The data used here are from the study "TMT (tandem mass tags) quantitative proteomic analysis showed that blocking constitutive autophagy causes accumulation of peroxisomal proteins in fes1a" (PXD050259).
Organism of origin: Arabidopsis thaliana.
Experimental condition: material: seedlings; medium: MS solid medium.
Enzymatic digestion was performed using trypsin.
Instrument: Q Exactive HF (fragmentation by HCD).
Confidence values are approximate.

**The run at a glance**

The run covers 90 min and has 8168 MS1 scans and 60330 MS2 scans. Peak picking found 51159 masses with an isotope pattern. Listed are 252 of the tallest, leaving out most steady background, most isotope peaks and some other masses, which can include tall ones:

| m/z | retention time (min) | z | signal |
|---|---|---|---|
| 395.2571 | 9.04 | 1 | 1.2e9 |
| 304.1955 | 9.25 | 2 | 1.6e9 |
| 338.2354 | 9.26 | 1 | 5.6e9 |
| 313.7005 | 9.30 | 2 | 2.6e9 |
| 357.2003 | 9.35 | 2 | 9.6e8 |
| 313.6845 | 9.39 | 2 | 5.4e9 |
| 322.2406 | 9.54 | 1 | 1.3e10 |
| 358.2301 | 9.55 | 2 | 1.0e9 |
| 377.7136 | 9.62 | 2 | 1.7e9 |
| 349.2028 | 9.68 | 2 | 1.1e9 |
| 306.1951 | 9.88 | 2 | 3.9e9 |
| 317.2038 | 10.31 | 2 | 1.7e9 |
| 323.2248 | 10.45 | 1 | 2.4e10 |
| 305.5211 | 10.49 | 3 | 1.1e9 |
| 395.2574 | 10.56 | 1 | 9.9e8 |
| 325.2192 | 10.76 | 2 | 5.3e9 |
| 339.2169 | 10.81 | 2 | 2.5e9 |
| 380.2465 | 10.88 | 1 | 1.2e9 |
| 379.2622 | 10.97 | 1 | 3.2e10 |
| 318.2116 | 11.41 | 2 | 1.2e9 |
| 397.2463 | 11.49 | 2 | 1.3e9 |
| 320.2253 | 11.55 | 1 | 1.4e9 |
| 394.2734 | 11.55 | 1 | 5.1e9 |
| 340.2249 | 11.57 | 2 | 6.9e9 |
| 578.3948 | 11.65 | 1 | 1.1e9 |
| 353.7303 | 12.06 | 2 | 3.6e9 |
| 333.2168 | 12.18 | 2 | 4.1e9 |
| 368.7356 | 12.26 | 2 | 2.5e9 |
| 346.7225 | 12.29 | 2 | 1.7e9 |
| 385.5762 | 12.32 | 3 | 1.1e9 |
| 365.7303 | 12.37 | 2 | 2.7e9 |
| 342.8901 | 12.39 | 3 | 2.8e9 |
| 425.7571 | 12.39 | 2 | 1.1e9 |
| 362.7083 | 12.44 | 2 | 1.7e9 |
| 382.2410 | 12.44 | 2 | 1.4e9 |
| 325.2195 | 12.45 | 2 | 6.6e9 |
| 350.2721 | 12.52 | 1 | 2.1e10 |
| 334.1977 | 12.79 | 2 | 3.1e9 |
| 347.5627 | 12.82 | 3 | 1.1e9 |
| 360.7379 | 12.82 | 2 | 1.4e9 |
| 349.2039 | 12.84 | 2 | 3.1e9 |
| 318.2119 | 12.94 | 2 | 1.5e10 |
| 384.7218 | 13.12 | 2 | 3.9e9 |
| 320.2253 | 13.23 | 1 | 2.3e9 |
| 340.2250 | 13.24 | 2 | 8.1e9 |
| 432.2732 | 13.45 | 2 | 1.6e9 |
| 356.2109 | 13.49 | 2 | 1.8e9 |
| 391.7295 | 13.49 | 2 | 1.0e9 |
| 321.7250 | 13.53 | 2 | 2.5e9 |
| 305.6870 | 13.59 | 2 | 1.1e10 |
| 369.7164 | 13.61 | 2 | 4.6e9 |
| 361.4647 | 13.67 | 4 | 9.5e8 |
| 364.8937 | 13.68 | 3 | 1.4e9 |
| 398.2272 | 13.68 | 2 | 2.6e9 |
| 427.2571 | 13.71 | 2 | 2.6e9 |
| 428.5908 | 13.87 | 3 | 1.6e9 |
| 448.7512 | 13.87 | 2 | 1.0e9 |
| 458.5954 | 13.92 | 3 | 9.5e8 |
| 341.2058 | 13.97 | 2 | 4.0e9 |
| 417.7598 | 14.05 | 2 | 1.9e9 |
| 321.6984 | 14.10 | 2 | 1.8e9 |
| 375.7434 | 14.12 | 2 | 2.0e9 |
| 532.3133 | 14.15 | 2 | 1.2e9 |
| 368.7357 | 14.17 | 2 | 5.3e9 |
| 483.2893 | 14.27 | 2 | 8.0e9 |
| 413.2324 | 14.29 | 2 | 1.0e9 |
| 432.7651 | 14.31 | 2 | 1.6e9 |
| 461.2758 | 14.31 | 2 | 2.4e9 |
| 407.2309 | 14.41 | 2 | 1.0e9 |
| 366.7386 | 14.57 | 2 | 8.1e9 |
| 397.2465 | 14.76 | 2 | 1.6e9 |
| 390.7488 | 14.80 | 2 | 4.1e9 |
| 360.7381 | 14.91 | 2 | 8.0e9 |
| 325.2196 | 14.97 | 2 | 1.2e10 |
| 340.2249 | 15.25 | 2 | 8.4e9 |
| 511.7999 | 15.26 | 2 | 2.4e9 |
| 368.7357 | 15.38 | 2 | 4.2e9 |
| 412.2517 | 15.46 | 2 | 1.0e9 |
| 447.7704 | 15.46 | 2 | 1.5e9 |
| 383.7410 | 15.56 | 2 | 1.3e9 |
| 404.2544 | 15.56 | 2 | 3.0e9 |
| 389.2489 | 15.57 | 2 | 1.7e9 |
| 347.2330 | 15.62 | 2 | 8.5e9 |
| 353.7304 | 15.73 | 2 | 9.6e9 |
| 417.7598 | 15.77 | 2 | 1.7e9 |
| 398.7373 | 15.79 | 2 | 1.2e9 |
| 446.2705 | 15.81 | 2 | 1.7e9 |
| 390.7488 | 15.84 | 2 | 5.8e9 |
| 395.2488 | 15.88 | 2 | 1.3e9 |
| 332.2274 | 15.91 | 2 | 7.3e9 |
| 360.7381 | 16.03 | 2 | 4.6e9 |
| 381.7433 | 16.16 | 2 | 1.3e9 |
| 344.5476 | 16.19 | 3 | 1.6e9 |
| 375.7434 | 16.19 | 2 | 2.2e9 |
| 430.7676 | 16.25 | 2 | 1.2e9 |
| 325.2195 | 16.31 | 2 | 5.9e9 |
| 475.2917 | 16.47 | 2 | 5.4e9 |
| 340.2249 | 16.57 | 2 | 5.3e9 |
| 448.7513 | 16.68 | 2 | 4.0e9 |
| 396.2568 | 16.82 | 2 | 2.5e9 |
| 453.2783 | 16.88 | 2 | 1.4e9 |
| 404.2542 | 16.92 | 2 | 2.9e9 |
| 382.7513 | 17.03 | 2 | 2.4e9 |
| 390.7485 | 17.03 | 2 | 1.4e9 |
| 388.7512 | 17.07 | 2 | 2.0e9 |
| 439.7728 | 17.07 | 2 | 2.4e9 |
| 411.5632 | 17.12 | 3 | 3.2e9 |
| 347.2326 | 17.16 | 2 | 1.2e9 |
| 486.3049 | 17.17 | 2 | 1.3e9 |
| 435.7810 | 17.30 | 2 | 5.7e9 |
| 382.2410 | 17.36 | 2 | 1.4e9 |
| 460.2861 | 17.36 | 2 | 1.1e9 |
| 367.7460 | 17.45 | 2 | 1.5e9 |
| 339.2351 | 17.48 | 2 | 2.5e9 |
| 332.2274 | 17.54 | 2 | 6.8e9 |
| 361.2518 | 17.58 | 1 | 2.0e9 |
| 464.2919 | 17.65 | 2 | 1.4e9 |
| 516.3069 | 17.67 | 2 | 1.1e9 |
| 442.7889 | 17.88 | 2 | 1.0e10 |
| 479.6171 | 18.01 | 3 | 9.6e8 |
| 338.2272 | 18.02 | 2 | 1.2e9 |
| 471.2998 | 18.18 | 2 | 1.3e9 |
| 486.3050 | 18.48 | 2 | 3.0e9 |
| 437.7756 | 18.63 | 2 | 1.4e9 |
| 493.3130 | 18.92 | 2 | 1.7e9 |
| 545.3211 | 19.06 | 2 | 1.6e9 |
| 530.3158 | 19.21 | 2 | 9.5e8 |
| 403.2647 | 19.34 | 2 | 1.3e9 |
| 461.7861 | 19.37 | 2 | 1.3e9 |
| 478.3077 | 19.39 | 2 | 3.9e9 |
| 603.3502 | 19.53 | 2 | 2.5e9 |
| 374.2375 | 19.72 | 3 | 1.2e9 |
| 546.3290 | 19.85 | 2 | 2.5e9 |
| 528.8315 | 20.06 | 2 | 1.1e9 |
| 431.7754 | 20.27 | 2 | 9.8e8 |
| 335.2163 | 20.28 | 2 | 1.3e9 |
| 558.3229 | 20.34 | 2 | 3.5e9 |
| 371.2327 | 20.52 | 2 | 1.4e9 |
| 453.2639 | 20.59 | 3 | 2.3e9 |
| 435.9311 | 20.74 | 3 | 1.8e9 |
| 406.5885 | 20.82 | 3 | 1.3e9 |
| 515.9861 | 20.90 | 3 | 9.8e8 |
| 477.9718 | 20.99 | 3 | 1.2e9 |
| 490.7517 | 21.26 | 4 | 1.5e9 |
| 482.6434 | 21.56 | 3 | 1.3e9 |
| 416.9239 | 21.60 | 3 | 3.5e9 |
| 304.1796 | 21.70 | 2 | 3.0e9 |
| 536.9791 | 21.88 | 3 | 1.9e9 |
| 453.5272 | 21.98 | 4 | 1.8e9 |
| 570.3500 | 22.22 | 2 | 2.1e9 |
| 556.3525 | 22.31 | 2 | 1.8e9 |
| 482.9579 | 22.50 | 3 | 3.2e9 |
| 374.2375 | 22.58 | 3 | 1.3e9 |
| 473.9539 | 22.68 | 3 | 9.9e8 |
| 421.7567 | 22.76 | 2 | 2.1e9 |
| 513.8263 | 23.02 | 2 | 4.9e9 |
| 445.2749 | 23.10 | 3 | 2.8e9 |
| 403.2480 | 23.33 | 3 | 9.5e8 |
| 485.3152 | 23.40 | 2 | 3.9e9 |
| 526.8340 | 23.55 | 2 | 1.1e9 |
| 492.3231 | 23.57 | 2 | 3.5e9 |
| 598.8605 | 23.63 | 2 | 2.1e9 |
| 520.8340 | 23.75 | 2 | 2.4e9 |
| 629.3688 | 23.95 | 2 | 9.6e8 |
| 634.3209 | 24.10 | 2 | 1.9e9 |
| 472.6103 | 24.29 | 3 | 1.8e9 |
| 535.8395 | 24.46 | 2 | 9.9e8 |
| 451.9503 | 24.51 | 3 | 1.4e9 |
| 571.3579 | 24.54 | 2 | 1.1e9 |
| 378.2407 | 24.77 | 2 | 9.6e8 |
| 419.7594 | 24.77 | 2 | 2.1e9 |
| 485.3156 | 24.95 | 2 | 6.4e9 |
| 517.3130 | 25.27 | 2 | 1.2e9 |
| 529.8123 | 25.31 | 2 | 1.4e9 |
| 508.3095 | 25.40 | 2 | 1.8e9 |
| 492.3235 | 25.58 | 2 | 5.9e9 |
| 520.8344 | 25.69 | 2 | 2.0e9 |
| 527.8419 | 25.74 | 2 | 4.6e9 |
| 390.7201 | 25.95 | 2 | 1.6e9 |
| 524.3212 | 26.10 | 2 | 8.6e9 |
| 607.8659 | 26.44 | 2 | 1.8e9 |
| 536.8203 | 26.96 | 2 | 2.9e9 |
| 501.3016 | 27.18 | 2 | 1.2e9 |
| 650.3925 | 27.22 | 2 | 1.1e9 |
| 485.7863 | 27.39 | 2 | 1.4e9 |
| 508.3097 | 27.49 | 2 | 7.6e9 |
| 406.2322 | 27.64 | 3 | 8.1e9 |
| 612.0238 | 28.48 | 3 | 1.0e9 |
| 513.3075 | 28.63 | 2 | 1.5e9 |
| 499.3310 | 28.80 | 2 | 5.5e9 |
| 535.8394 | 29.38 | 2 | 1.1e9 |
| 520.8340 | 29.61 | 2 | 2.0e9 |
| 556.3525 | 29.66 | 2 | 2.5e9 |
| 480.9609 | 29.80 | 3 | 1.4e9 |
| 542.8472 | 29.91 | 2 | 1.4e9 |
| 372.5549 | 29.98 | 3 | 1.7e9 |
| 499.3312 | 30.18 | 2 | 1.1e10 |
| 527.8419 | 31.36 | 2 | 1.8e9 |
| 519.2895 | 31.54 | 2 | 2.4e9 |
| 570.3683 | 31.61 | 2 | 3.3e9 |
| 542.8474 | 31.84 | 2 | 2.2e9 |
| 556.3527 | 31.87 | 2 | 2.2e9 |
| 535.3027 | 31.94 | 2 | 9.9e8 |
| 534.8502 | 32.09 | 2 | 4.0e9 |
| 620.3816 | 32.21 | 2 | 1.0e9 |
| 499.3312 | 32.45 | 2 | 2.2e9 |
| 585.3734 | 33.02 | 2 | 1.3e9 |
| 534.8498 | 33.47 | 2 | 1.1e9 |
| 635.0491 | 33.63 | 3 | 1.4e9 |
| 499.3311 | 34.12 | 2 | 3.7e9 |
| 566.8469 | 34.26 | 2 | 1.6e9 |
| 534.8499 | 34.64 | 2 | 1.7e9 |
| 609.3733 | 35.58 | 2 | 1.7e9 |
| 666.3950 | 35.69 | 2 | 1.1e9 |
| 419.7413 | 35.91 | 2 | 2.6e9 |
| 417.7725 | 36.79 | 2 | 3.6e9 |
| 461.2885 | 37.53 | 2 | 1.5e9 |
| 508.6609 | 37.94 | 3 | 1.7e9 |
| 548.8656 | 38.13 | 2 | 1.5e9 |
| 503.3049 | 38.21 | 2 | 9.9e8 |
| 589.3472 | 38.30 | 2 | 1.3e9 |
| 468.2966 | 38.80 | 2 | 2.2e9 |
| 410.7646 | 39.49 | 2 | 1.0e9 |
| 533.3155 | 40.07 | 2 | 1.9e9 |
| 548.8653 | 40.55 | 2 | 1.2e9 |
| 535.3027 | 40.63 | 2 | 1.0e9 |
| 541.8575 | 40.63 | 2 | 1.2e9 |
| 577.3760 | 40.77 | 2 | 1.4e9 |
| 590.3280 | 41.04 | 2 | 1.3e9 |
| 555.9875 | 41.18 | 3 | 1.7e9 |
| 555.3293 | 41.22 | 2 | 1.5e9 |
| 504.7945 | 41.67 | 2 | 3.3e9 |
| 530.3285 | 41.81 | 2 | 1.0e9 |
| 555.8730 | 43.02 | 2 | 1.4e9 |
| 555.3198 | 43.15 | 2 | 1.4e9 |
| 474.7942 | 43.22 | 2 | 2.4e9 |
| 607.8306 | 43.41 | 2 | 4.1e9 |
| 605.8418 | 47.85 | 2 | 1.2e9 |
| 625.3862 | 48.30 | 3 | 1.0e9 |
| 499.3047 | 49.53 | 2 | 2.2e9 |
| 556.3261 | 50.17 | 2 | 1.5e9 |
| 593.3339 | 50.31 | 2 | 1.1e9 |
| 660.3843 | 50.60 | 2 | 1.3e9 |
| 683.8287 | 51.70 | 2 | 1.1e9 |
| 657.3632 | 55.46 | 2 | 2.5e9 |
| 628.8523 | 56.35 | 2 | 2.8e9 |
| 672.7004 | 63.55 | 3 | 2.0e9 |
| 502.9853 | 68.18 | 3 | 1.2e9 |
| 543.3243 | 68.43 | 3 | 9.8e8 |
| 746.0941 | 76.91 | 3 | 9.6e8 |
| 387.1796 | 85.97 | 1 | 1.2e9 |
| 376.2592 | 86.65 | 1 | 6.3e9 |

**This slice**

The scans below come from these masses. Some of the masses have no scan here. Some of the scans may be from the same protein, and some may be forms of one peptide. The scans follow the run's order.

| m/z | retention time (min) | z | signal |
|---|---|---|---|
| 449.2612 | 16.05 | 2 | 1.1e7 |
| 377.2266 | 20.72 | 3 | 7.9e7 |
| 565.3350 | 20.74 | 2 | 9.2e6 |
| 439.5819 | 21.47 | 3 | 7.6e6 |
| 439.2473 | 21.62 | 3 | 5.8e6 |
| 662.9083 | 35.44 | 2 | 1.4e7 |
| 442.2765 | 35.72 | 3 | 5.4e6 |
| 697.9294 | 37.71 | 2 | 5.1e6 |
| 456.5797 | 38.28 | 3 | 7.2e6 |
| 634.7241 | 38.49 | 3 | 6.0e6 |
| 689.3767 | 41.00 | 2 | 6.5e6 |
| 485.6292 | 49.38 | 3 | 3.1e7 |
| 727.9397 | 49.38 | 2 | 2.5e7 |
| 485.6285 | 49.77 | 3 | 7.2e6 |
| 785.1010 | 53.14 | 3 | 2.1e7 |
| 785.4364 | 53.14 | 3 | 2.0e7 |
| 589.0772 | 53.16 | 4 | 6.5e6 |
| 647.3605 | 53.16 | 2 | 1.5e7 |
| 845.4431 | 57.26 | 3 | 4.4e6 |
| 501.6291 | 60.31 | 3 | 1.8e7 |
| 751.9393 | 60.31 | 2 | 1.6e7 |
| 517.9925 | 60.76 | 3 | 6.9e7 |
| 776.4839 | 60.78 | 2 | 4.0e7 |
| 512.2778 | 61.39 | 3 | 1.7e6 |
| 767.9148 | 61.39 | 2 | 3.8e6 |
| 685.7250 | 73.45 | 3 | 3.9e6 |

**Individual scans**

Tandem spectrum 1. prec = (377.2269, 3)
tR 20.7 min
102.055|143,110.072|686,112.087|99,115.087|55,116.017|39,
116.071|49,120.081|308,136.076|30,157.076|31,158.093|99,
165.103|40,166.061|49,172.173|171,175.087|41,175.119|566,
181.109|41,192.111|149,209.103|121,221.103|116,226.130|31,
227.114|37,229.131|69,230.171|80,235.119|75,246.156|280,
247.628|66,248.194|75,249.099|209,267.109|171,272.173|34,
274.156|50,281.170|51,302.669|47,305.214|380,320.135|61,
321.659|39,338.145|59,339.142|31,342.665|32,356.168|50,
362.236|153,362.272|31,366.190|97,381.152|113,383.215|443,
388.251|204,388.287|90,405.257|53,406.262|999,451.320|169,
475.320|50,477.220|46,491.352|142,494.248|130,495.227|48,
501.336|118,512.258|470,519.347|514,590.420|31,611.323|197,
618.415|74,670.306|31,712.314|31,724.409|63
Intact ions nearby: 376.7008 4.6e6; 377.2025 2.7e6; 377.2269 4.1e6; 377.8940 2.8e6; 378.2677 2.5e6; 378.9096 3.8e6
Candidates, best first:
- [TMTpro]-TLVEHAR	0.99
From: Proteasome subunit alpha type-5-A (PAE1, O81149) (or a close relative)
Fragment assignments:
y1+: 175.119
y2+: 246.156
y3+: 383.215
y3++: 192.111
y4+: 512.258
y5+: 611.323
y6+: 724.409
b1+: 406.262
b2+: 519.347
b3+: 618.415
y1-NH3+: 158.093
y2-NH3+: 229.131
y3-NH3+: 366.190
y4-H2O+: 494.248
y4-NH3+: 495.227
y4-H2O++: 247.628
b2-H2O+: 501.336
a2+: 491.352
a3+: 590.420
HA-CO internal: 181.109
HA internal: 209.103
EH-H2O internal: 249.099
EH internal: 267.109
EHA-H2O internal: 320.135
EHA internal: 338.145
E immonium: 102.055
H immonium: 110.072
R-NH3 immonium: 112.087
cleaved tag: 305.214

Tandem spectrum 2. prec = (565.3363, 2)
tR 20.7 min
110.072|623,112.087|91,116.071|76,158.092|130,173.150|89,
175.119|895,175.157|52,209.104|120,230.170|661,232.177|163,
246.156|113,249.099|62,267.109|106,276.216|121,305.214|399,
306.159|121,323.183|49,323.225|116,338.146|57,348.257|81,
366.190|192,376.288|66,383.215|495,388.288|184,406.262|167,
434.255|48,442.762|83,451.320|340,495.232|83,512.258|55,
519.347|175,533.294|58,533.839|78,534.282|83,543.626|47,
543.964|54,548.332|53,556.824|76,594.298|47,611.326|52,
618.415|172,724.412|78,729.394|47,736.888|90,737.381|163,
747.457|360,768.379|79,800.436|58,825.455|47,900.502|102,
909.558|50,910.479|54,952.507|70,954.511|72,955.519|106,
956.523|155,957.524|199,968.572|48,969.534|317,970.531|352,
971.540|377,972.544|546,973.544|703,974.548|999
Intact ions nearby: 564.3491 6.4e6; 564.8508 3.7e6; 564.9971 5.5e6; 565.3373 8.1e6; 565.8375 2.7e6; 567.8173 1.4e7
The same neutral mass as scan 1, in a different charge state and at about the same time. Recurring here: scan 1's b2+, b3+, y1+, y2+, y3+, y4+, y5+ and y6+.
Candidates, best first:
- [TMTpro]-TLVEHAR	0.99
From: Proteasome subunit alpha type-5-A (PAE1, O81149) (or a close relative)
Fragment assignments:
y1+: 175.119
y2+: 246.156
y3+: 383.215
y4+: 512.258
y5+: 611.326
y6+: 724.412
b1+: 406.262
b2+: 519.347
b3+: 618.415
b4+: 747.457
b5++: 442.762
y1-NH3+: 158.092
y3-NH3+: 366.190
y4-NH3+: 495.232
y5-NH3+: 594.298
parent-NH3++: 556.824
EHA internal: 338.146
H immonium: 110.072
R-NH3 immonium: 112.087
cleaved tag: 305.214

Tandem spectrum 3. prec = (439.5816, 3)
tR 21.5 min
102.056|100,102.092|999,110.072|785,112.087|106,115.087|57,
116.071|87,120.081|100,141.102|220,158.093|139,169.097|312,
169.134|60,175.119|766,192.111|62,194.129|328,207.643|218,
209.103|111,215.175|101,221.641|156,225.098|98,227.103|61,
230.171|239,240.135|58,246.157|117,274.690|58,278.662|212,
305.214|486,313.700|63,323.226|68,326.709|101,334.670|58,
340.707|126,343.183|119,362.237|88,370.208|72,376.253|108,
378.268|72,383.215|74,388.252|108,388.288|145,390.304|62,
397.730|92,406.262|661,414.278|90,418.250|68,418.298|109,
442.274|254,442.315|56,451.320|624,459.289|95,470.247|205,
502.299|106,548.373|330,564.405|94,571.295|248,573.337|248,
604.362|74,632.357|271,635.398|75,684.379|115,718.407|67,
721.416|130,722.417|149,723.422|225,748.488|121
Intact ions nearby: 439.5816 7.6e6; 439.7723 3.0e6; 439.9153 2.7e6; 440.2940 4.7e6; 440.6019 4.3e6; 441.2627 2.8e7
Candidates, best first:
- [TMTpro]-TPELTSHAR picked at isotope +1	0.99
From: Protein ECERIFERUM 2 (CER2, Q39048)
Fragment assignments:
y1+: 175.119
y2+: 246.157
y3+: 383.215
y3++: 192.111
y4+: 470.247
y5+: 571.295
y6+: 684.379
b1+: 406.262
b3+: 632.357
y1-NH3+: 158.093
a1+: 378.268
a3+: 604.362
E immonium: 102.056
H immonium: 110.072
R-NH3 immonium: 112.087
cleaved tag: 305.214

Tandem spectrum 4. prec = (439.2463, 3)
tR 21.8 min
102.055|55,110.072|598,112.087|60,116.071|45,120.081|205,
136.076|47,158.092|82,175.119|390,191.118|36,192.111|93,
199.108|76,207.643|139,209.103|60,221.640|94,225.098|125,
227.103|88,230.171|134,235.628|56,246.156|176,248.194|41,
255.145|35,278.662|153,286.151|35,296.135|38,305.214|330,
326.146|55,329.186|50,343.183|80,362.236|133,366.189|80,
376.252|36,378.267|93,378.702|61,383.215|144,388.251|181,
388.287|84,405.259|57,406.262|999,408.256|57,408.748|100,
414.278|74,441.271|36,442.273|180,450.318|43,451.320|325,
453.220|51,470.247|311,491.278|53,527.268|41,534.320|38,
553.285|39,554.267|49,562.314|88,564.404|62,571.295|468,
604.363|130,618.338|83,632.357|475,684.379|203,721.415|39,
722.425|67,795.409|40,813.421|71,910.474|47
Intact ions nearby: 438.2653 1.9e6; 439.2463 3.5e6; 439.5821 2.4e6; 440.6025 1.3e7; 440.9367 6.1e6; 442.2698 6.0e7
Candidates, best first:
- [TMTpro]-TPELTSHAR	0.99
From: Protein ECERIFERUM 2 (CER2, Q39048)
Fragment assignments:
y1+: 175.119
y2+: 246.156
y3+: 383.215
y3++: 192.111
y4+: 470.247
y4++: 235.628
y5+: 571.295
y5++: 286.151
y6+: 684.379
y7+: 813.421
y8+: 910.474
b1+: 406.262
b3+: 632.357
y1-NH3+: 158.092
y3-NH3+: 366.189
y4-NH3+: 453.220
y5-H2O+: 553.285
y5-NH3+: 554.267
y7-H2O+: 795.409
a1+: 378.267
a3+: 604.363
PE-CO internal: 199.108
HA internal: 209.103
SH internal: 225.098
PE internal: 227.103
SHA internal: 296.135
TSH internal: 326.146
E immonium: 102.055
H immonium: 110.072
R-NH3 immonium: 112.087
cleaved tag: 305.214

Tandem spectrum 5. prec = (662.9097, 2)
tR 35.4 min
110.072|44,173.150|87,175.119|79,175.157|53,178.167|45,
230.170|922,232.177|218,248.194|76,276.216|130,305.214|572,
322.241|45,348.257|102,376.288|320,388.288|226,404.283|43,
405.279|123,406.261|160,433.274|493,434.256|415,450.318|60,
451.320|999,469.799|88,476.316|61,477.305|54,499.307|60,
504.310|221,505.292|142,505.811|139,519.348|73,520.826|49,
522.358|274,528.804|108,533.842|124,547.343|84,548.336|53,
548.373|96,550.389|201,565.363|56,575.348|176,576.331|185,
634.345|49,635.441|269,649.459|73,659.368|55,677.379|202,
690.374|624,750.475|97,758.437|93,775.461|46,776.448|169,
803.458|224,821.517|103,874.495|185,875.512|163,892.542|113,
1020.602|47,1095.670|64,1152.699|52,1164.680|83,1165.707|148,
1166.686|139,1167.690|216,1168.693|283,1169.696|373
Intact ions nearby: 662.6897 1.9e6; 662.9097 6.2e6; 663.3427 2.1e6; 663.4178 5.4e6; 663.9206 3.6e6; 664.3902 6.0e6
Candidates, best first:
- [TMTpro]-QAADLAK[TMTpro]	0.90
From: Protein ESSENTIAL FOR POTEXVIRUS ACCUMULATION 1 (EXA1, Q9FMM3)
Fragment assignments:
y1+: 451.320
y2+: 522.358
y3+: 635.441
y4+: 750.475
y6+: 892.542
b1+: 433.274
b2+: 504.310
b3+: 575.348
b4+: 690.374
b5+: 803.458
b6+: 874.495
y6-NH3+: 875.512
a1+: 405.279
a2+: 476.316
a5+: 775.461
cleaved tag: 305.214
Likely also present: [TMTpro]-EAATVVK[TMTpro] (2+, m/z 663.42): b2+ 505.292, y2+ 550.389, b3+ 576.331, y3+ 649.459, b4+ 677.379, b5+ 776.448

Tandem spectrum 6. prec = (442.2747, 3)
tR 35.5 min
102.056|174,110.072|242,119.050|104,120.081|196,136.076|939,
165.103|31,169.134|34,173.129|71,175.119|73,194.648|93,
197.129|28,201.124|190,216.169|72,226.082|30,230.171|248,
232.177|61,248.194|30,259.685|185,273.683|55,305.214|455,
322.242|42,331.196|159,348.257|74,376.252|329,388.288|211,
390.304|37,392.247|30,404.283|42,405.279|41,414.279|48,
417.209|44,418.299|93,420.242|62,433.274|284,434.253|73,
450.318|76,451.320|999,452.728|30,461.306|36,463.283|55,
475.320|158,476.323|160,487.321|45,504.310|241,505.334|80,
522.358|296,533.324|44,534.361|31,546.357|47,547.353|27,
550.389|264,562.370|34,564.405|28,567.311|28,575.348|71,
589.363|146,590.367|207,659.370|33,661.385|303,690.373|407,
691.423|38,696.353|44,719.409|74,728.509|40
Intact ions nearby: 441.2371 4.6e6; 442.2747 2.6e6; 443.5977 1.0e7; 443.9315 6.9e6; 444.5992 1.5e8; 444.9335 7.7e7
The same neutral mass as scan 5, in a different charge state and at about the same time. The peaks in common include that scan's b1+, b2+, b3+, b4+, y1+ and y2+.
Candidates, best first:
- [TMTpro]-QAADLAK[TMTpro]	0.90
From: Protein ESSENTIAL FOR POTEXVIRUS ACCUMULATION 1 (EXA1, Q9FMM3)
Fragment assignments:
y1+: 451.320
y2+: 522.358
b1+: 433.274
b2+: 504.310
b3+: 575.348
b4+: 690.373
y2-NH3+: 505.334
a1+: 405.279
a3+: 547.353
cleaved tag: 305.214

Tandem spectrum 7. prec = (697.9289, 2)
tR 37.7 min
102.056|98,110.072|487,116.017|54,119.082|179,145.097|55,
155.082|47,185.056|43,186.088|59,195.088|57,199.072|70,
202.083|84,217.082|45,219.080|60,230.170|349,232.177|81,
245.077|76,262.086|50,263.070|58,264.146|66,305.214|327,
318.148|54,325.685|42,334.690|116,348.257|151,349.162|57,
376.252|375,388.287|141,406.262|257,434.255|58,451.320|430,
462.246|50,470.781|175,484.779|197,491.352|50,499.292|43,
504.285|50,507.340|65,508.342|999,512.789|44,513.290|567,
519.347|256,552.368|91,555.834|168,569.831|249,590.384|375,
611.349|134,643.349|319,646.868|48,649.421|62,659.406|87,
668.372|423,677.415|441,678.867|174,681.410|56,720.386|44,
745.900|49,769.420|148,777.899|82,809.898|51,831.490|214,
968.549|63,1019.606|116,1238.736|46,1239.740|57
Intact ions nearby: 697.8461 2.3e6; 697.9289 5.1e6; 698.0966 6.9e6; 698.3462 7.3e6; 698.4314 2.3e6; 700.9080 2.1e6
Candidates, best first:
- [TMTpro]-APLQETK[TMTpro]	0.90
From: Protein ESSENTIAL FOR POTEXVIRUS ACCUMULATION 1 (EXA1, Q9FMM3)
Fragment assignments:
y1+: 451.320
y2+: 552.368
y3+: 681.410
y6+: 1019.606
b1+: 376.252
a1+: 348.257
E immonium: 102.056
cleaved tag: 305.214

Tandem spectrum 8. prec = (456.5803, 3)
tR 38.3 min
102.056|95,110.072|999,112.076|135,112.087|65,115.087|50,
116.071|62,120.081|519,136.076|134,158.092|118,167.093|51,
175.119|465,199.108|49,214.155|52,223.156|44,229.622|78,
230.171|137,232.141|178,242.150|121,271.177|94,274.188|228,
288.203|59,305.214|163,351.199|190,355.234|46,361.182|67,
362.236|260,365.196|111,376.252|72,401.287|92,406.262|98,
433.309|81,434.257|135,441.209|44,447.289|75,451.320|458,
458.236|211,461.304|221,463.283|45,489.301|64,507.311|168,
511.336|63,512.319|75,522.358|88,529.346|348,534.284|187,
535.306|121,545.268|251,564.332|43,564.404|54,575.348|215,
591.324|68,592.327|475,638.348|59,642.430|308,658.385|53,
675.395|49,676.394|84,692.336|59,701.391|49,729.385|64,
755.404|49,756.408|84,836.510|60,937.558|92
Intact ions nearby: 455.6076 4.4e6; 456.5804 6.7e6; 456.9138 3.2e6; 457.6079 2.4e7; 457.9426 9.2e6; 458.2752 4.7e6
Candidates, best first:
- [TMTpro]-GVNTFSPEGR	0.99
From: Proteasome subunit alpha type-5-A (PAE1, O81149) (or a close relative)
Fragment assignments:
y1+: 175.119
y2+: 232.141
y3+: 361.182
y4+: 458.236
y4++: 229.622
y5+: 545.268
y6+: 692.336
b1+: 362.236
b2+: 461.304
b3+: 575.348
b4+: 676.394
y1-NH3+: 158.092
y4-NH3+: 441.209
b4-H2O+: 658.385
a2+: 433.309
E immonium: 102.056
R-NH3 immonium: 112.087
F immonium: 120.081
cleaved tag: 305.214

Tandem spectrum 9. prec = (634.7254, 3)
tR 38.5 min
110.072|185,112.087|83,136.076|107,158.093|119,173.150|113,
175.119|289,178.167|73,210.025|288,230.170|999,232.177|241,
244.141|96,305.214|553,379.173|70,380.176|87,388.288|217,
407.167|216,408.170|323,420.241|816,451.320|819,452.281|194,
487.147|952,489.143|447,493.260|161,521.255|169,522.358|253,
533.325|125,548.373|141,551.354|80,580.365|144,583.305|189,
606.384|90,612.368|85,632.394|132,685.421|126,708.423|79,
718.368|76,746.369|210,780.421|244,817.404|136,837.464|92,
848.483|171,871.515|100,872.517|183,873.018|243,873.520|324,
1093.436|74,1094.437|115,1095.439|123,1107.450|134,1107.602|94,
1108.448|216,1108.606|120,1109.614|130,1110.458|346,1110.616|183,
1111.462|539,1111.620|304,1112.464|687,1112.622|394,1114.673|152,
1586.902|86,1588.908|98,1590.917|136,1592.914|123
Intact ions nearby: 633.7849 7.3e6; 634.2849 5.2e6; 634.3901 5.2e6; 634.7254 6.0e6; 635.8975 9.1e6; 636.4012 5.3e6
Candidates, best first:
- [TMTpro]-DIVK[TMTpro]EQEK[TMTpro] picked at isotope +1	0.90
From: Protein ESSENTIAL FOR POTEXVIRUS ACCUMULATION 1 (EXA1, Q9FMM3)
Fragment assignments:
y1+: 451.320
y2+: 580.365
y3+: 708.423
y4+: 837.464
b1+: 420.241
b2+: 533.325
b3+: 632.394
cleaved tag: 305.214

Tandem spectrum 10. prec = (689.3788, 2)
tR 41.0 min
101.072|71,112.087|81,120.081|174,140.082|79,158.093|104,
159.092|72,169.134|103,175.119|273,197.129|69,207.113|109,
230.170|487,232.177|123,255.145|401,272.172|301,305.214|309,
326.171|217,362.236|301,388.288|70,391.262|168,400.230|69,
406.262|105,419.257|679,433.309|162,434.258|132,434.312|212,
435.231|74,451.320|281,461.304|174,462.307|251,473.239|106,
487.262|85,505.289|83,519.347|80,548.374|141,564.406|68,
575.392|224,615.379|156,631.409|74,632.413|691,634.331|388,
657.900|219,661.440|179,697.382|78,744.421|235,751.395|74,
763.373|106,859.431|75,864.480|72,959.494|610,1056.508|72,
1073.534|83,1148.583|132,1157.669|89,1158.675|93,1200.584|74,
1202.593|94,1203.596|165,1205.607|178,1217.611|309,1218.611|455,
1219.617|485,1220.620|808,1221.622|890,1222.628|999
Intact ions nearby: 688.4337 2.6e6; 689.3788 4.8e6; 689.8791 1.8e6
Candidates, best first:
- [TMTpro]-NPVEFSQPR	0.99
From: Protein ESSENTIAL FOR POTEXVIRUS ACCUMULATION 1 (EXA1, Q9FMM3)
Fragment assignments:
y1+: 175.119
y2+: 272.172
y3+: 400.230
y4+: 487.262
y5+: 634.331
y6+: 763.373
y8+: 959.494
b1+: 419.257
b3+: 615.379
b4+: 744.421
y1-NH3+: 158.093
y2-NH3+: 255.145
a1+: 391.262
PVE internal: 326.171
PVEF internal: 473.239
Q immonium: 101.072
R-NH3 immonium: 112.087
F immonium: 120.081
cleaved tag: 305.214

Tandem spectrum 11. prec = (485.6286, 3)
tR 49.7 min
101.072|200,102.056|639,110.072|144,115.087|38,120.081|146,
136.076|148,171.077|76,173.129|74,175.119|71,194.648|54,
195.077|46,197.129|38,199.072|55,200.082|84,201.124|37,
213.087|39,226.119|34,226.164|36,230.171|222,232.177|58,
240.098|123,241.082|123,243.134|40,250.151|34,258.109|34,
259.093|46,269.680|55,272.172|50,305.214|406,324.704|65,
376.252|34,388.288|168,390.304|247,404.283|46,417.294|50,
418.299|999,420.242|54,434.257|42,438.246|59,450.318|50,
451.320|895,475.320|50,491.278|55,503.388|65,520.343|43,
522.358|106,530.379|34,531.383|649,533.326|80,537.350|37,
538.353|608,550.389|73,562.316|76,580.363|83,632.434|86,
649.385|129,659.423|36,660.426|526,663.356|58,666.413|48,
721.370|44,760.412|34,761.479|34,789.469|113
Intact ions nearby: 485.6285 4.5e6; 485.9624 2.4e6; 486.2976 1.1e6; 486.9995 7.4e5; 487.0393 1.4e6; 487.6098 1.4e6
Candidates, best first:
- [TMTpro]-LLEEQSK[TMTpro]	0.95
From: Protein ESSENTIAL FOR POTEXVIRUS ACCUMULATION 1 (EXA1, Q9FMM3)
Fragment assignments:
y1+: 451.320
y1++: 226.164
y2+: 538.353
y2++: 269.680
y3+: 666.413
b1+: 418.299
b2+: 531.383
b3+: 660.426
b4+: 789.469
y2-H2O+: 520.343
y3-NH3+: 649.385
y3-H2O++: 324.704
a1+: 390.304
a2+: 503.388
a3+: 632.434
a4+: 761.479
EQ-H2O internal: 240.098
EE-H2O internal: 241.082
LE internal: 243.134
EQ internal: 258.109
EE internal: 259.093
Q immonium: 101.072
E immonium: 102.056
cleaved tag: 305.214

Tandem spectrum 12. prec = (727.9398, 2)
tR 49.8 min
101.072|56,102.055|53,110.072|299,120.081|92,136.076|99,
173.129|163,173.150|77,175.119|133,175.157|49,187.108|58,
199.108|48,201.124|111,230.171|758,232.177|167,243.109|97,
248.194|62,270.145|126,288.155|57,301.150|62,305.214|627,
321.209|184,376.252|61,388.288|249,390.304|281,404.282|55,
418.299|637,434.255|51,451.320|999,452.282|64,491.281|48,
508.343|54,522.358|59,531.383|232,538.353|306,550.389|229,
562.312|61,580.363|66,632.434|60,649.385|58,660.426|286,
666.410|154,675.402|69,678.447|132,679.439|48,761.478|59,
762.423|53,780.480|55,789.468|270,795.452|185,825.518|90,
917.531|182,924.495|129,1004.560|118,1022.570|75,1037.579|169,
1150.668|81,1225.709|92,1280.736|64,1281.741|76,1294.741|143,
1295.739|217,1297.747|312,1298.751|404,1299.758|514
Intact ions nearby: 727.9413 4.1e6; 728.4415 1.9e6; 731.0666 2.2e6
The same neutral mass as scan 11, at another charge and at about the same time. Recurring here: scan 11's b1+, b2+, b3+, b4+, y1+, y2+ and y3+.
Candidates, best first:
- [TMTpro]-LLEEQSK[TMTpro]	0.99
From: Protein ESSENTIAL FOR POTEXVIRUS ACCUMULATION 1 (EXA1, Q9FMM3)
Fragment assignments:
y1+: 451.320
y2+: 538.353
y3+: 666.410
y4+: 795.452
y5+: 924.495
y6+: 1037.579
b1+: 418.299
b2+: 531.383
b3+: 660.426
b4+: 789.468
b5+: 917.531
b6+: 1004.560
y3-NH3+: 649.385
a1+: 390.304
a3+: 632.434
a4+: 761.478
Q immonium: 101.072
E immonium: 102.055
cleaved tag: 305.214

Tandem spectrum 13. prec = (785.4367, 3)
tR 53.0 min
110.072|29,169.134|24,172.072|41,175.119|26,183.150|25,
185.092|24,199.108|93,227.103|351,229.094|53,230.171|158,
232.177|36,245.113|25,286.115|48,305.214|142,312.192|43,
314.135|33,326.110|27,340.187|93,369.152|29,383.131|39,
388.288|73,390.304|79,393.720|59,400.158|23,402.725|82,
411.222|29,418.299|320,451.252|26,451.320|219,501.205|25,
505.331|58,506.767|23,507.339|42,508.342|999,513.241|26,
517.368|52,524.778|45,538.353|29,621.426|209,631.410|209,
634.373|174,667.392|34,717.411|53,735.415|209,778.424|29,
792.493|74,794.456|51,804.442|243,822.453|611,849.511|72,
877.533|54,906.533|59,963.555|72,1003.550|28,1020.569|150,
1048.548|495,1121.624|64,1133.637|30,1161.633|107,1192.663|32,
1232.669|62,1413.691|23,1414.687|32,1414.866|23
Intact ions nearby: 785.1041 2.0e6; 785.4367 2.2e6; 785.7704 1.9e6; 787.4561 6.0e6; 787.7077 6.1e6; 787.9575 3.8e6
Candidates, best first:
- [TMTpro]-ISETSPEIATGGGGGNIGK[TMTpro] picked at isotope +1	0.99
From: Protein RETICULATA-RELATED 1, chloroplastic (AN1_LOCUS23219, A0A654G4D5)
Fragment assignments:
y1+: 451.320
y2+: 508.342
y3+: 621.426
y5+: 792.493
y6+: 849.511
y7+: 906.533
y8+: 963.555
y9+: 1020.569
y10+: 1121.624
y11+: 1192.663
b1+: 418.299
b2+: 505.331
b3+: 634.373
b4+: 735.415
b5+: 822.453
b7+: 1048.548
b8+: 1161.633
b9+: 1232.669
y9-NH3+: 1003.550
b4-H2O+: 717.411
b5-H2O+: 804.442
a1+: 390.304
a5+: 794.456
a8+: 1133.637
GN internal: 172.072
SP internal: 185.092
PE-CO internal: 199.108
PE internal: 227.103
GGN internal: 229.094
GGGN internal: 286.115
SPE internal: 314.135
PEI internal: 340.187
PEIA internal: 411.222
cleaved tag: 305.214

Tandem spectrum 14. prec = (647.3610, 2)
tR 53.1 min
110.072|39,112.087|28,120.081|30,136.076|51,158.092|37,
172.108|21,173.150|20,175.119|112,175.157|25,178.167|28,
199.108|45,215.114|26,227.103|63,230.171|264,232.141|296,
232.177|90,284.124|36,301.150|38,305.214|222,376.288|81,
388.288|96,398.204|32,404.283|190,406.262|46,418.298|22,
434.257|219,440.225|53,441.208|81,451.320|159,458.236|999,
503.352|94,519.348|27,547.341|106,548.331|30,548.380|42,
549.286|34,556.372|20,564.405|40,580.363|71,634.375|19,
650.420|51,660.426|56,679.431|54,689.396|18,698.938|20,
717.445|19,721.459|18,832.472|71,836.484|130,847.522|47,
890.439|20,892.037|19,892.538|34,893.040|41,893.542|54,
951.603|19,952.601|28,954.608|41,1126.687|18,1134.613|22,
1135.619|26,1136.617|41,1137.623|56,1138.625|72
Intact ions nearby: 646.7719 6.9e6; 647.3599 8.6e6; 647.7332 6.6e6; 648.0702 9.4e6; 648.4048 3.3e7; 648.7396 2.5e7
Candidates, best first:
- [TMTpro]-VVFADPEGR	0.99
From: RRM domain-containing protein (AXX17_At2g31980, A0A178W0G5)
Fragment assignments:
y1+: 175.119
y2+: 232.141
y4+: 458.236
y8+: 890.439
b1+: 404.283
b2+: 503.352
b3+: 650.420
b4+: 721.459
b5+: 836.484
y1-NH3+: 158.092
y2-NH3+: 215.114
y4-H2O+: 440.225
y4-NH3+: 441.208
a1+: 376.288
PE-CO internal: 199.108
PE internal: 227.103
ADP internal: 284.124
R-NH3 immonium: 112.087
F immonium: 120.081
cleaved tag: 305.214

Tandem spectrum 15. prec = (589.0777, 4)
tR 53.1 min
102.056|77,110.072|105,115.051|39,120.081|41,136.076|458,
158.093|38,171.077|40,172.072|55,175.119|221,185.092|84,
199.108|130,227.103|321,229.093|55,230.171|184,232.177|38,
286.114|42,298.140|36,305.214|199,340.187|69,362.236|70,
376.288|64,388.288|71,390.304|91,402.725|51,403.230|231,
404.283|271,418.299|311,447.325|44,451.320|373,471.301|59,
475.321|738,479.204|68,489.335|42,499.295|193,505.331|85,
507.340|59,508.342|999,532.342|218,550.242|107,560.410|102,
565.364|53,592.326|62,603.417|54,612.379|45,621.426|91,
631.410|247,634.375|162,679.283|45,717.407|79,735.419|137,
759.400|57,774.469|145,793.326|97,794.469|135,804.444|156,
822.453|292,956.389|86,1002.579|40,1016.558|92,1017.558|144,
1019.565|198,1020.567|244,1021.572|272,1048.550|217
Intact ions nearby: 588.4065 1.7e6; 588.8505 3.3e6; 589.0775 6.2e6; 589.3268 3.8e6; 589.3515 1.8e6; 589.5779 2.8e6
Candidates, best first:
- [TMTpro]-ISETSPEIATGGGGGNIGK[TMTpro]	0.99
From: Protein RETICULATA-RELATED 1, chloroplastic (AN1_LOCUS23219, A0A654G4D5)
Fragment assignments:
y1+: 451.320
y2+: 508.342
y3+: 621.426
y9+: 1020.567
b1+: 418.299
b2+: 505.331
b3+: 634.375
b4+: 735.419
b5+: 822.453
b7+: 1048.550
y3-H2O+: 603.417
b4-H2O+: 717.407
b5-H2O+: 804.444
a1+: 390.304
GGG internal: 172.072
GGN internal: 229.093
GGGN internal: 286.114
PEI internal: 340.187
E immonium: 102.056
cleaved tag: 305.214
y9+ 13C: 1021.572

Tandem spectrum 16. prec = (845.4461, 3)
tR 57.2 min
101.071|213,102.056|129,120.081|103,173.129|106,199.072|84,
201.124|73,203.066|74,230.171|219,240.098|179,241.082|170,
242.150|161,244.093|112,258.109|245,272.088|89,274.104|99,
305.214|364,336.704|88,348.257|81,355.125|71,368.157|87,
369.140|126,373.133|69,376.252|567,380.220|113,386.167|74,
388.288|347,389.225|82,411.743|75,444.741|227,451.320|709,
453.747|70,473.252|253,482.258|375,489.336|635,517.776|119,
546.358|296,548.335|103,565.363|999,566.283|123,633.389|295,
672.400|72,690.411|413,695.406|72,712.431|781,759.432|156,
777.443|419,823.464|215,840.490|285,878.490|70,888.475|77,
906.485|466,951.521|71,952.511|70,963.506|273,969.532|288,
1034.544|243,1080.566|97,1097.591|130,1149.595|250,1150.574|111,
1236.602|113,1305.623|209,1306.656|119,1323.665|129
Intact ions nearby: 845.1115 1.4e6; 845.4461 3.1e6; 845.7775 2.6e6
Candidates, best first:
- [TMTpro]-AIGSGSEGADSSLQEQFNK[TMTpro] picked at isotope +1	0.99
From: Proteasome subunit alpha type-5-A (PAE1, O81149) (or a close relative)
Fragment assignments:
y1+: 451.320
y2+: 565.363
y3+: 712.431
y4+: 840.490
y5+: 969.532
y6+: 1097.591
b1+: 376.252
b2+: 489.336
b3+: 546.358
b4+: 633.389
b5+: 690.411
b6+: 777.443
b7+: 906.485
b8+: 963.506
b9+: 1034.544
b11+: 1236.602
y2-NH3+: 548.335
y3-NH3+: 695.406
y4-NH3+: 823.464
y5-H2O+: 951.521
y5-NH3+: 952.511
y6-NH3+: 1080.566
b5-H2O+: 672.400
b6-H2O+: 759.432
b7-H2O+: 888.475
b12-H2O+: 1305.623
a1+: 348.257
a7+: 878.490
SL-CO internal: 173.129
SL internal: 201.124
DS internal: 203.066
QE-H2O internal: 240.098
LQ internal: 242.150
GAD internal: 244.093
QE internal: 258.109
GSE internal: 274.104
QEQ-H2O internal: 368.157
EGAD internal: 373.133
QEQ internal: 386.167
Q immonium: 101.071
E immonium: 102.056
F immonium: 120.081
cleaved tag: 305.214

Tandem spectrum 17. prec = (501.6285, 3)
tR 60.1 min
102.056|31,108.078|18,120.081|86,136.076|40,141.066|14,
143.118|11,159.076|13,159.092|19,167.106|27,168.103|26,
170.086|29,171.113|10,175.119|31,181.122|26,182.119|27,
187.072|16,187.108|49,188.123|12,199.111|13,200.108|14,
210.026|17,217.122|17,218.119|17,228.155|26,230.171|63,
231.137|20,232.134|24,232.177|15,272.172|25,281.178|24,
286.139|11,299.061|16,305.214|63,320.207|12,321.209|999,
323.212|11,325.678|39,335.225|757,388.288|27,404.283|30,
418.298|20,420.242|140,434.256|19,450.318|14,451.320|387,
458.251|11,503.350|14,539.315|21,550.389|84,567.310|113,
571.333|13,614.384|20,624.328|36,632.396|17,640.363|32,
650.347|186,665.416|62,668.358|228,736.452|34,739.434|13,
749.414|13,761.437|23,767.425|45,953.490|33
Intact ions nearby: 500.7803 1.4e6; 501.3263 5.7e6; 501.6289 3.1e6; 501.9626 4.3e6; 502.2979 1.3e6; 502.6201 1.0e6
Candidates, best first:
- [TMTpro]-DFTVADVK[TMTpro]	0.99
From: Protein ECERIFERUM 2 (CER2, Q39048)
Fragment assignments:
y1+: 451.320
y2+: 550.389
y3+: 665.416
y4+: 736.452
b1+: 420.242
b2+: 567.310
b3+: 668.358
b4+: 767.425
b6+: 953.490
b3-H2O+: 650.347
b4-H2O+: 749.414
a2+: 539.315
a3+: 640.363
a4+: 739.434
VAD internal: 286.139
F immonium: 120.081
cleaved tag: 305.214

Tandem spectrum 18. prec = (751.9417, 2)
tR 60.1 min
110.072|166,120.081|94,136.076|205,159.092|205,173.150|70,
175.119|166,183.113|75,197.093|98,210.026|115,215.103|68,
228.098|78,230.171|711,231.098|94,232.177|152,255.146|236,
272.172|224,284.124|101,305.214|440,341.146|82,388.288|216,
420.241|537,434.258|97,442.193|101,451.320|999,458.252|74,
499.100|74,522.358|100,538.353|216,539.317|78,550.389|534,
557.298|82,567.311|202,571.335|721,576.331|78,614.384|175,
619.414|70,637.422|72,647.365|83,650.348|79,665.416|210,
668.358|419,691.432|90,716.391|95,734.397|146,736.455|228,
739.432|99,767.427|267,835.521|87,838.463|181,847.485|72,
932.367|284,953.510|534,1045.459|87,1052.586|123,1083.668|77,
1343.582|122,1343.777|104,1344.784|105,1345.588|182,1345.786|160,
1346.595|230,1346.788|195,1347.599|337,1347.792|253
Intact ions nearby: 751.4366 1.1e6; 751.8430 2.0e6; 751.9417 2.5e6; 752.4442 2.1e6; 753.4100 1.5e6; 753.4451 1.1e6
Same neutral mass as scan 17, in a different charge state and at about the same time. Shared peaks include scan 17's b1+, b2+, b3+, b4+, y1+, y2+, y3+ and y4+.
Candidates, best first:
- [TMTpro]-DFTVADVK[TMTpro]	0.99
From: Protein ECERIFERUM 2 (CER2, Q39048)
Fragment assignments:
y1+: 451.320
y2+: 550.389
y3+: 665.416
y4+: 736.455
y5+: 835.521
b1+: 420.241
b2+: 567.311
b3+: 668.358
b4+: 767.427
b5+: 838.463
b3-H2O+: 650.348
a2+: 539.317
a4+: 739.432
F immonium: 120.081
cleaved tag: 305.214

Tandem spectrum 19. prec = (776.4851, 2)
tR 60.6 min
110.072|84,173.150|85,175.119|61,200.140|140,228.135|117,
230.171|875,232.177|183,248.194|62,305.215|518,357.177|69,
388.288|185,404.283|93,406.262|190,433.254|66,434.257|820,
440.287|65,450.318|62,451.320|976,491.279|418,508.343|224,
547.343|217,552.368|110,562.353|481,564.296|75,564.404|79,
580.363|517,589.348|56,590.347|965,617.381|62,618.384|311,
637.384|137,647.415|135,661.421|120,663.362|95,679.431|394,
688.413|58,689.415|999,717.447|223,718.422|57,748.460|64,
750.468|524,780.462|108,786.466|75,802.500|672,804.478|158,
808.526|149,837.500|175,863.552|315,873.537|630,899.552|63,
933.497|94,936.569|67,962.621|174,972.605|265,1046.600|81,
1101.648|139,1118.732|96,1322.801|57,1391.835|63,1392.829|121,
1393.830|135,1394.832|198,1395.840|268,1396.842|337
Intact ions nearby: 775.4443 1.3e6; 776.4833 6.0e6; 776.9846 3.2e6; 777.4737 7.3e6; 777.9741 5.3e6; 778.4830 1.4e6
Candidates, best first:
- [TMTpro]-EGVVLAVEK[TMTpro]	0.99
From: Proteasome subunit alpha type-5-A (PAE1, O81149) (or a close relative)
Fragment assignments:
y1+: 451.320
y2+: 580.363
y3+: 679.431
y4+: 750.468
y5+: 863.552
y6+: 962.621
b1+: 434.257
b2+: 491.279
b3+: 590.347
b4+: 689.415
b5+: 802.500
b6+: 873.537
b7+: 972.605
b8+: 1101.648
y3-H2O+: 661.421
a1+: 406.262
a3+: 562.353
cleaved tag: 305.215
Likely also present: [TMTpro]-ELAVSIEGK[TMTpro] (2+, m/z 777.47): y2+ 508.343, b2+ 547.343, y3+ 637.384, b4+ 717.447, b5+ 804.478, y5+ 837.500, y6+ 936.569, b7+ 1046.600

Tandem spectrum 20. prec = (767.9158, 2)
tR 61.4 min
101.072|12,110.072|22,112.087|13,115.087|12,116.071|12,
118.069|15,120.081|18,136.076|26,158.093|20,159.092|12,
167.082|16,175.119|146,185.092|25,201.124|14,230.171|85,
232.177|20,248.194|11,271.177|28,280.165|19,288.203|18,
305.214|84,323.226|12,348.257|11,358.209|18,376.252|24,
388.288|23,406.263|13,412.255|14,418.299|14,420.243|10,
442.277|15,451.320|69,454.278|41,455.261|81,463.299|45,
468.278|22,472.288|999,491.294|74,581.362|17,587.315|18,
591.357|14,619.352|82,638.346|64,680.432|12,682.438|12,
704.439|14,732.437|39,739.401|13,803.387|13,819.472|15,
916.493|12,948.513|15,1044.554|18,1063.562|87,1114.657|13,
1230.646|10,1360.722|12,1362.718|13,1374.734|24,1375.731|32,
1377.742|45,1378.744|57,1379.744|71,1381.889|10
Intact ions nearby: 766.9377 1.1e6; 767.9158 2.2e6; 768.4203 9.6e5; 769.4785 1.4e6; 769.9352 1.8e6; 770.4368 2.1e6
Candidates, best first:
- [TMTpro]-WQISEDPSLR	0.99
From: Protein ESSENTIAL FOR POTEXVIRUS ACCUMULATION 1 (EXA1, Q9FMM3)
Fragment assignments:
y1+: 175.119
y2+: 288.203
y4+: 472.288
y5+: 587.315
y7+: 803.387
b1+: 491.294
b2+: 619.352
b3+: 732.437
b4+: 819.472
b5+: 948.513
y1-NH3+: 158.093
y2-NH3+: 271.177
y3-NH3+: 358.209
y4-H2O+: 454.278
y4-NH3+: 455.261
a1+: 463.299
a2+: 591.357
a3+: 704.439
PS-H2O internal: 167.082
PS internal: 185.092
IS internal: 201.124
Q immonium: 101.072
R-NH3 immonium: 112.087
W immonium: 159.092
cleaved tag: 305.214

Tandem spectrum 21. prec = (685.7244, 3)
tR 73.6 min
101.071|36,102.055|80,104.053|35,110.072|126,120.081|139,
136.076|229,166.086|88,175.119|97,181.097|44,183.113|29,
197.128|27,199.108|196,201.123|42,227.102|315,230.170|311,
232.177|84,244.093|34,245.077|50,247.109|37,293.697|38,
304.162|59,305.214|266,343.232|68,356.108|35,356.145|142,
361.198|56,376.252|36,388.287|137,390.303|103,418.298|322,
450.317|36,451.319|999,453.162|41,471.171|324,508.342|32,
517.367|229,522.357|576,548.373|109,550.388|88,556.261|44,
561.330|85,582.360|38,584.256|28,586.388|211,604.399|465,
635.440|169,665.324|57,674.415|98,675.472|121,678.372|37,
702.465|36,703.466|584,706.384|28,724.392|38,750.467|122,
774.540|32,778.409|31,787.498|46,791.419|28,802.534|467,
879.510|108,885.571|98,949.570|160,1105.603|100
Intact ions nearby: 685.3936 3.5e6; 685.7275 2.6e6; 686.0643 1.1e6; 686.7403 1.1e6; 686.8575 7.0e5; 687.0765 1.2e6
Candidates, best first:
- [TMTpro]-IVSVVM[Oxidation]PEEDLAK[TMTpro] picked at isotope +1	0.90
From: Protein ECERIFERUM 2 (CER2, Q39048)
Fragment assignments:
y1+: 451.319
y2+: 522.357
y3+: 635.440
y4+: 750.467
y5+: 879.510
y7+: 1105.603
b1+: 418.298
b2+: 517.367
b3+: 604.399
b4+: 703.466
b5+: 802.534
b6+: 949.570
b3-H2O+: 586.388
b6-CH4SO+: 885.571
a1+: 390.303
a4+: 675.472
a5+: 774.540
PE-CO internal: 199.108
PE internal: 227.102
ED internal: 245.077
VM[Oxidation] internal: 247.109
PEE internal: 356.145
PEED internal: 471.171
PEEDL internal: 584.256
E immonium: 102.055
M immonium: 104.053
cleaved tag: 305.214

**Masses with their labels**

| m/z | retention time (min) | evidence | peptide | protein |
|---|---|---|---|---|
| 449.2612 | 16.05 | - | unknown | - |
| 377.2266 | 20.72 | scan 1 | [TMTpro]-TLVEHAR | PAE1 (or a close relative) |
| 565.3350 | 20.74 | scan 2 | [TMTpro]-TLVEHAR | PAE1 (or a close relative) |
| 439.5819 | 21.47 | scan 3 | [TMTpro]-TPELTSHAR picked at isotope +1 | CER2 |
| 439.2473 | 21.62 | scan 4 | [TMTpro]-TPELTSHAR | CER2 |
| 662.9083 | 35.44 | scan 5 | [TMTpro]-QAADLAK[TMTpro] | EXA1 |
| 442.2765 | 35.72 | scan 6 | [TMTpro]-QAADLAK[TMTpro] | EXA1 |
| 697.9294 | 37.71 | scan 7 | [TMTpro]-APLQETK[TMTpro] | EXA1 |
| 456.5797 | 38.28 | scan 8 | [TMTpro]-GVNTFSPEGR | PAE1 (or a close relative) |
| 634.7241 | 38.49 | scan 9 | [TMTpro]-DIVK[TMTpro]EQEK[TMTpro] picked at isotope +1 | EXA1 |
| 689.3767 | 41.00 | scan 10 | [TMTpro]-NPVEFSQPR | EXA1 |
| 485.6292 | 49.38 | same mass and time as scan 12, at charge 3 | [TMTpro]-LLEEQSK[TMTpro] | EXA1 |
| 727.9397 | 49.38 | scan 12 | [TMTpro]-LLEEQSK[TMTpro] | EXA1 |
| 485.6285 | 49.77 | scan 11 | [TMTpro]-LLEEQSK[TMTpro] | EXA1 |
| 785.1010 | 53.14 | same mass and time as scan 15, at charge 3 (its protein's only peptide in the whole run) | [TMTpro]-ISETSPEIATGGGGGNIGK[TMTpro] | Protein RETICULATA-RELATED 1, chloroplastic (A0A654G4D5) (rests on one peptide) |
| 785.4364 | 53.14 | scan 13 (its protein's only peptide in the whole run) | [TMTpro]-ISETSPEIATGGGGGNIGK[TMTpro] picked at isotope +1 | Protein RETICULATA-RELATED 1, chloroplastic (A0A654G4D5) (rests on one peptide) |
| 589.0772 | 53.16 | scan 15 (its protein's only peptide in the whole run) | [TMTpro]-ISETSPEIATGGGGGNIGK[TMTpro] | Protein RETICULATA-RELATED 1, chloroplastic (A0A654G4D5) (rests on one peptide) |
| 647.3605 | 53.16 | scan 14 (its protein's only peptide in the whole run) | [TMTpro]-VVFADPEGR | RRM domain-containing protein (A0A178W0G5) (rests on one peptide) |
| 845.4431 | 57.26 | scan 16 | [TMTpro]-AIGSGSEGADSSLQEQFNK[TMTpro] picked at isotope +1 | PAE1 (or a close relative) |
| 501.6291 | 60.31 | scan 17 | [TMTpro]-DFTVADVK[TMTpro] | CER2 |
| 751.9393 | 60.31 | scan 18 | [TMTpro]-DFTVADVK[TMTpro] | CER2 |
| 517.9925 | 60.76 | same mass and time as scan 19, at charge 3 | [TMTpro]-EGVVLAVEK[TMTpro] | PAE1 (or a close relative) |
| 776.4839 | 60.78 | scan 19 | [TMTpro]-EGVVLAVEK[TMTpro] | PAE1 (or a close relative) |
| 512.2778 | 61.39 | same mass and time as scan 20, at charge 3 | [TMTpro]-WQISEDPSLR | EXA1 |
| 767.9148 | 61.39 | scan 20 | [TMTpro]-WQISEDPSLR | EXA1 |
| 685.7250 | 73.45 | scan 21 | [TMTpro]-IVSVVM[Oxidation]PEEDLAK[TMTpro] picked at isotope +1 | CER2 |

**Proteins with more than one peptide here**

- Scans 1, 2, 8, 16 and 19: 4 peptides of Proteasome subunit alpha type-5-A (PAE1, O81149). These scans cover residues 11-20, 44-52, 87-93 and 167-185 of its 237 residues. Each could also come from a close relative.
- Scans 3, 4, 17, 18 and 21: 3 peptides of Protein ECERIFERUM 2 (CER2, Q39048). These scans cover residues 51-58, 198-206 and 399-411 of its 421 residues.
- Scans 5, 6, 7, 9, 10, 11, 12 and 20: 6 peptides of Protein ESSENTIAL FOR POTEXVIRUS ACCUMULATION 1 (EXA1, Q9FMM3). These scans cover residues 375-383, 514-523, 1064-1070, 1115-1121, 1126-1132 and 1432-1439 of its 1714 residues.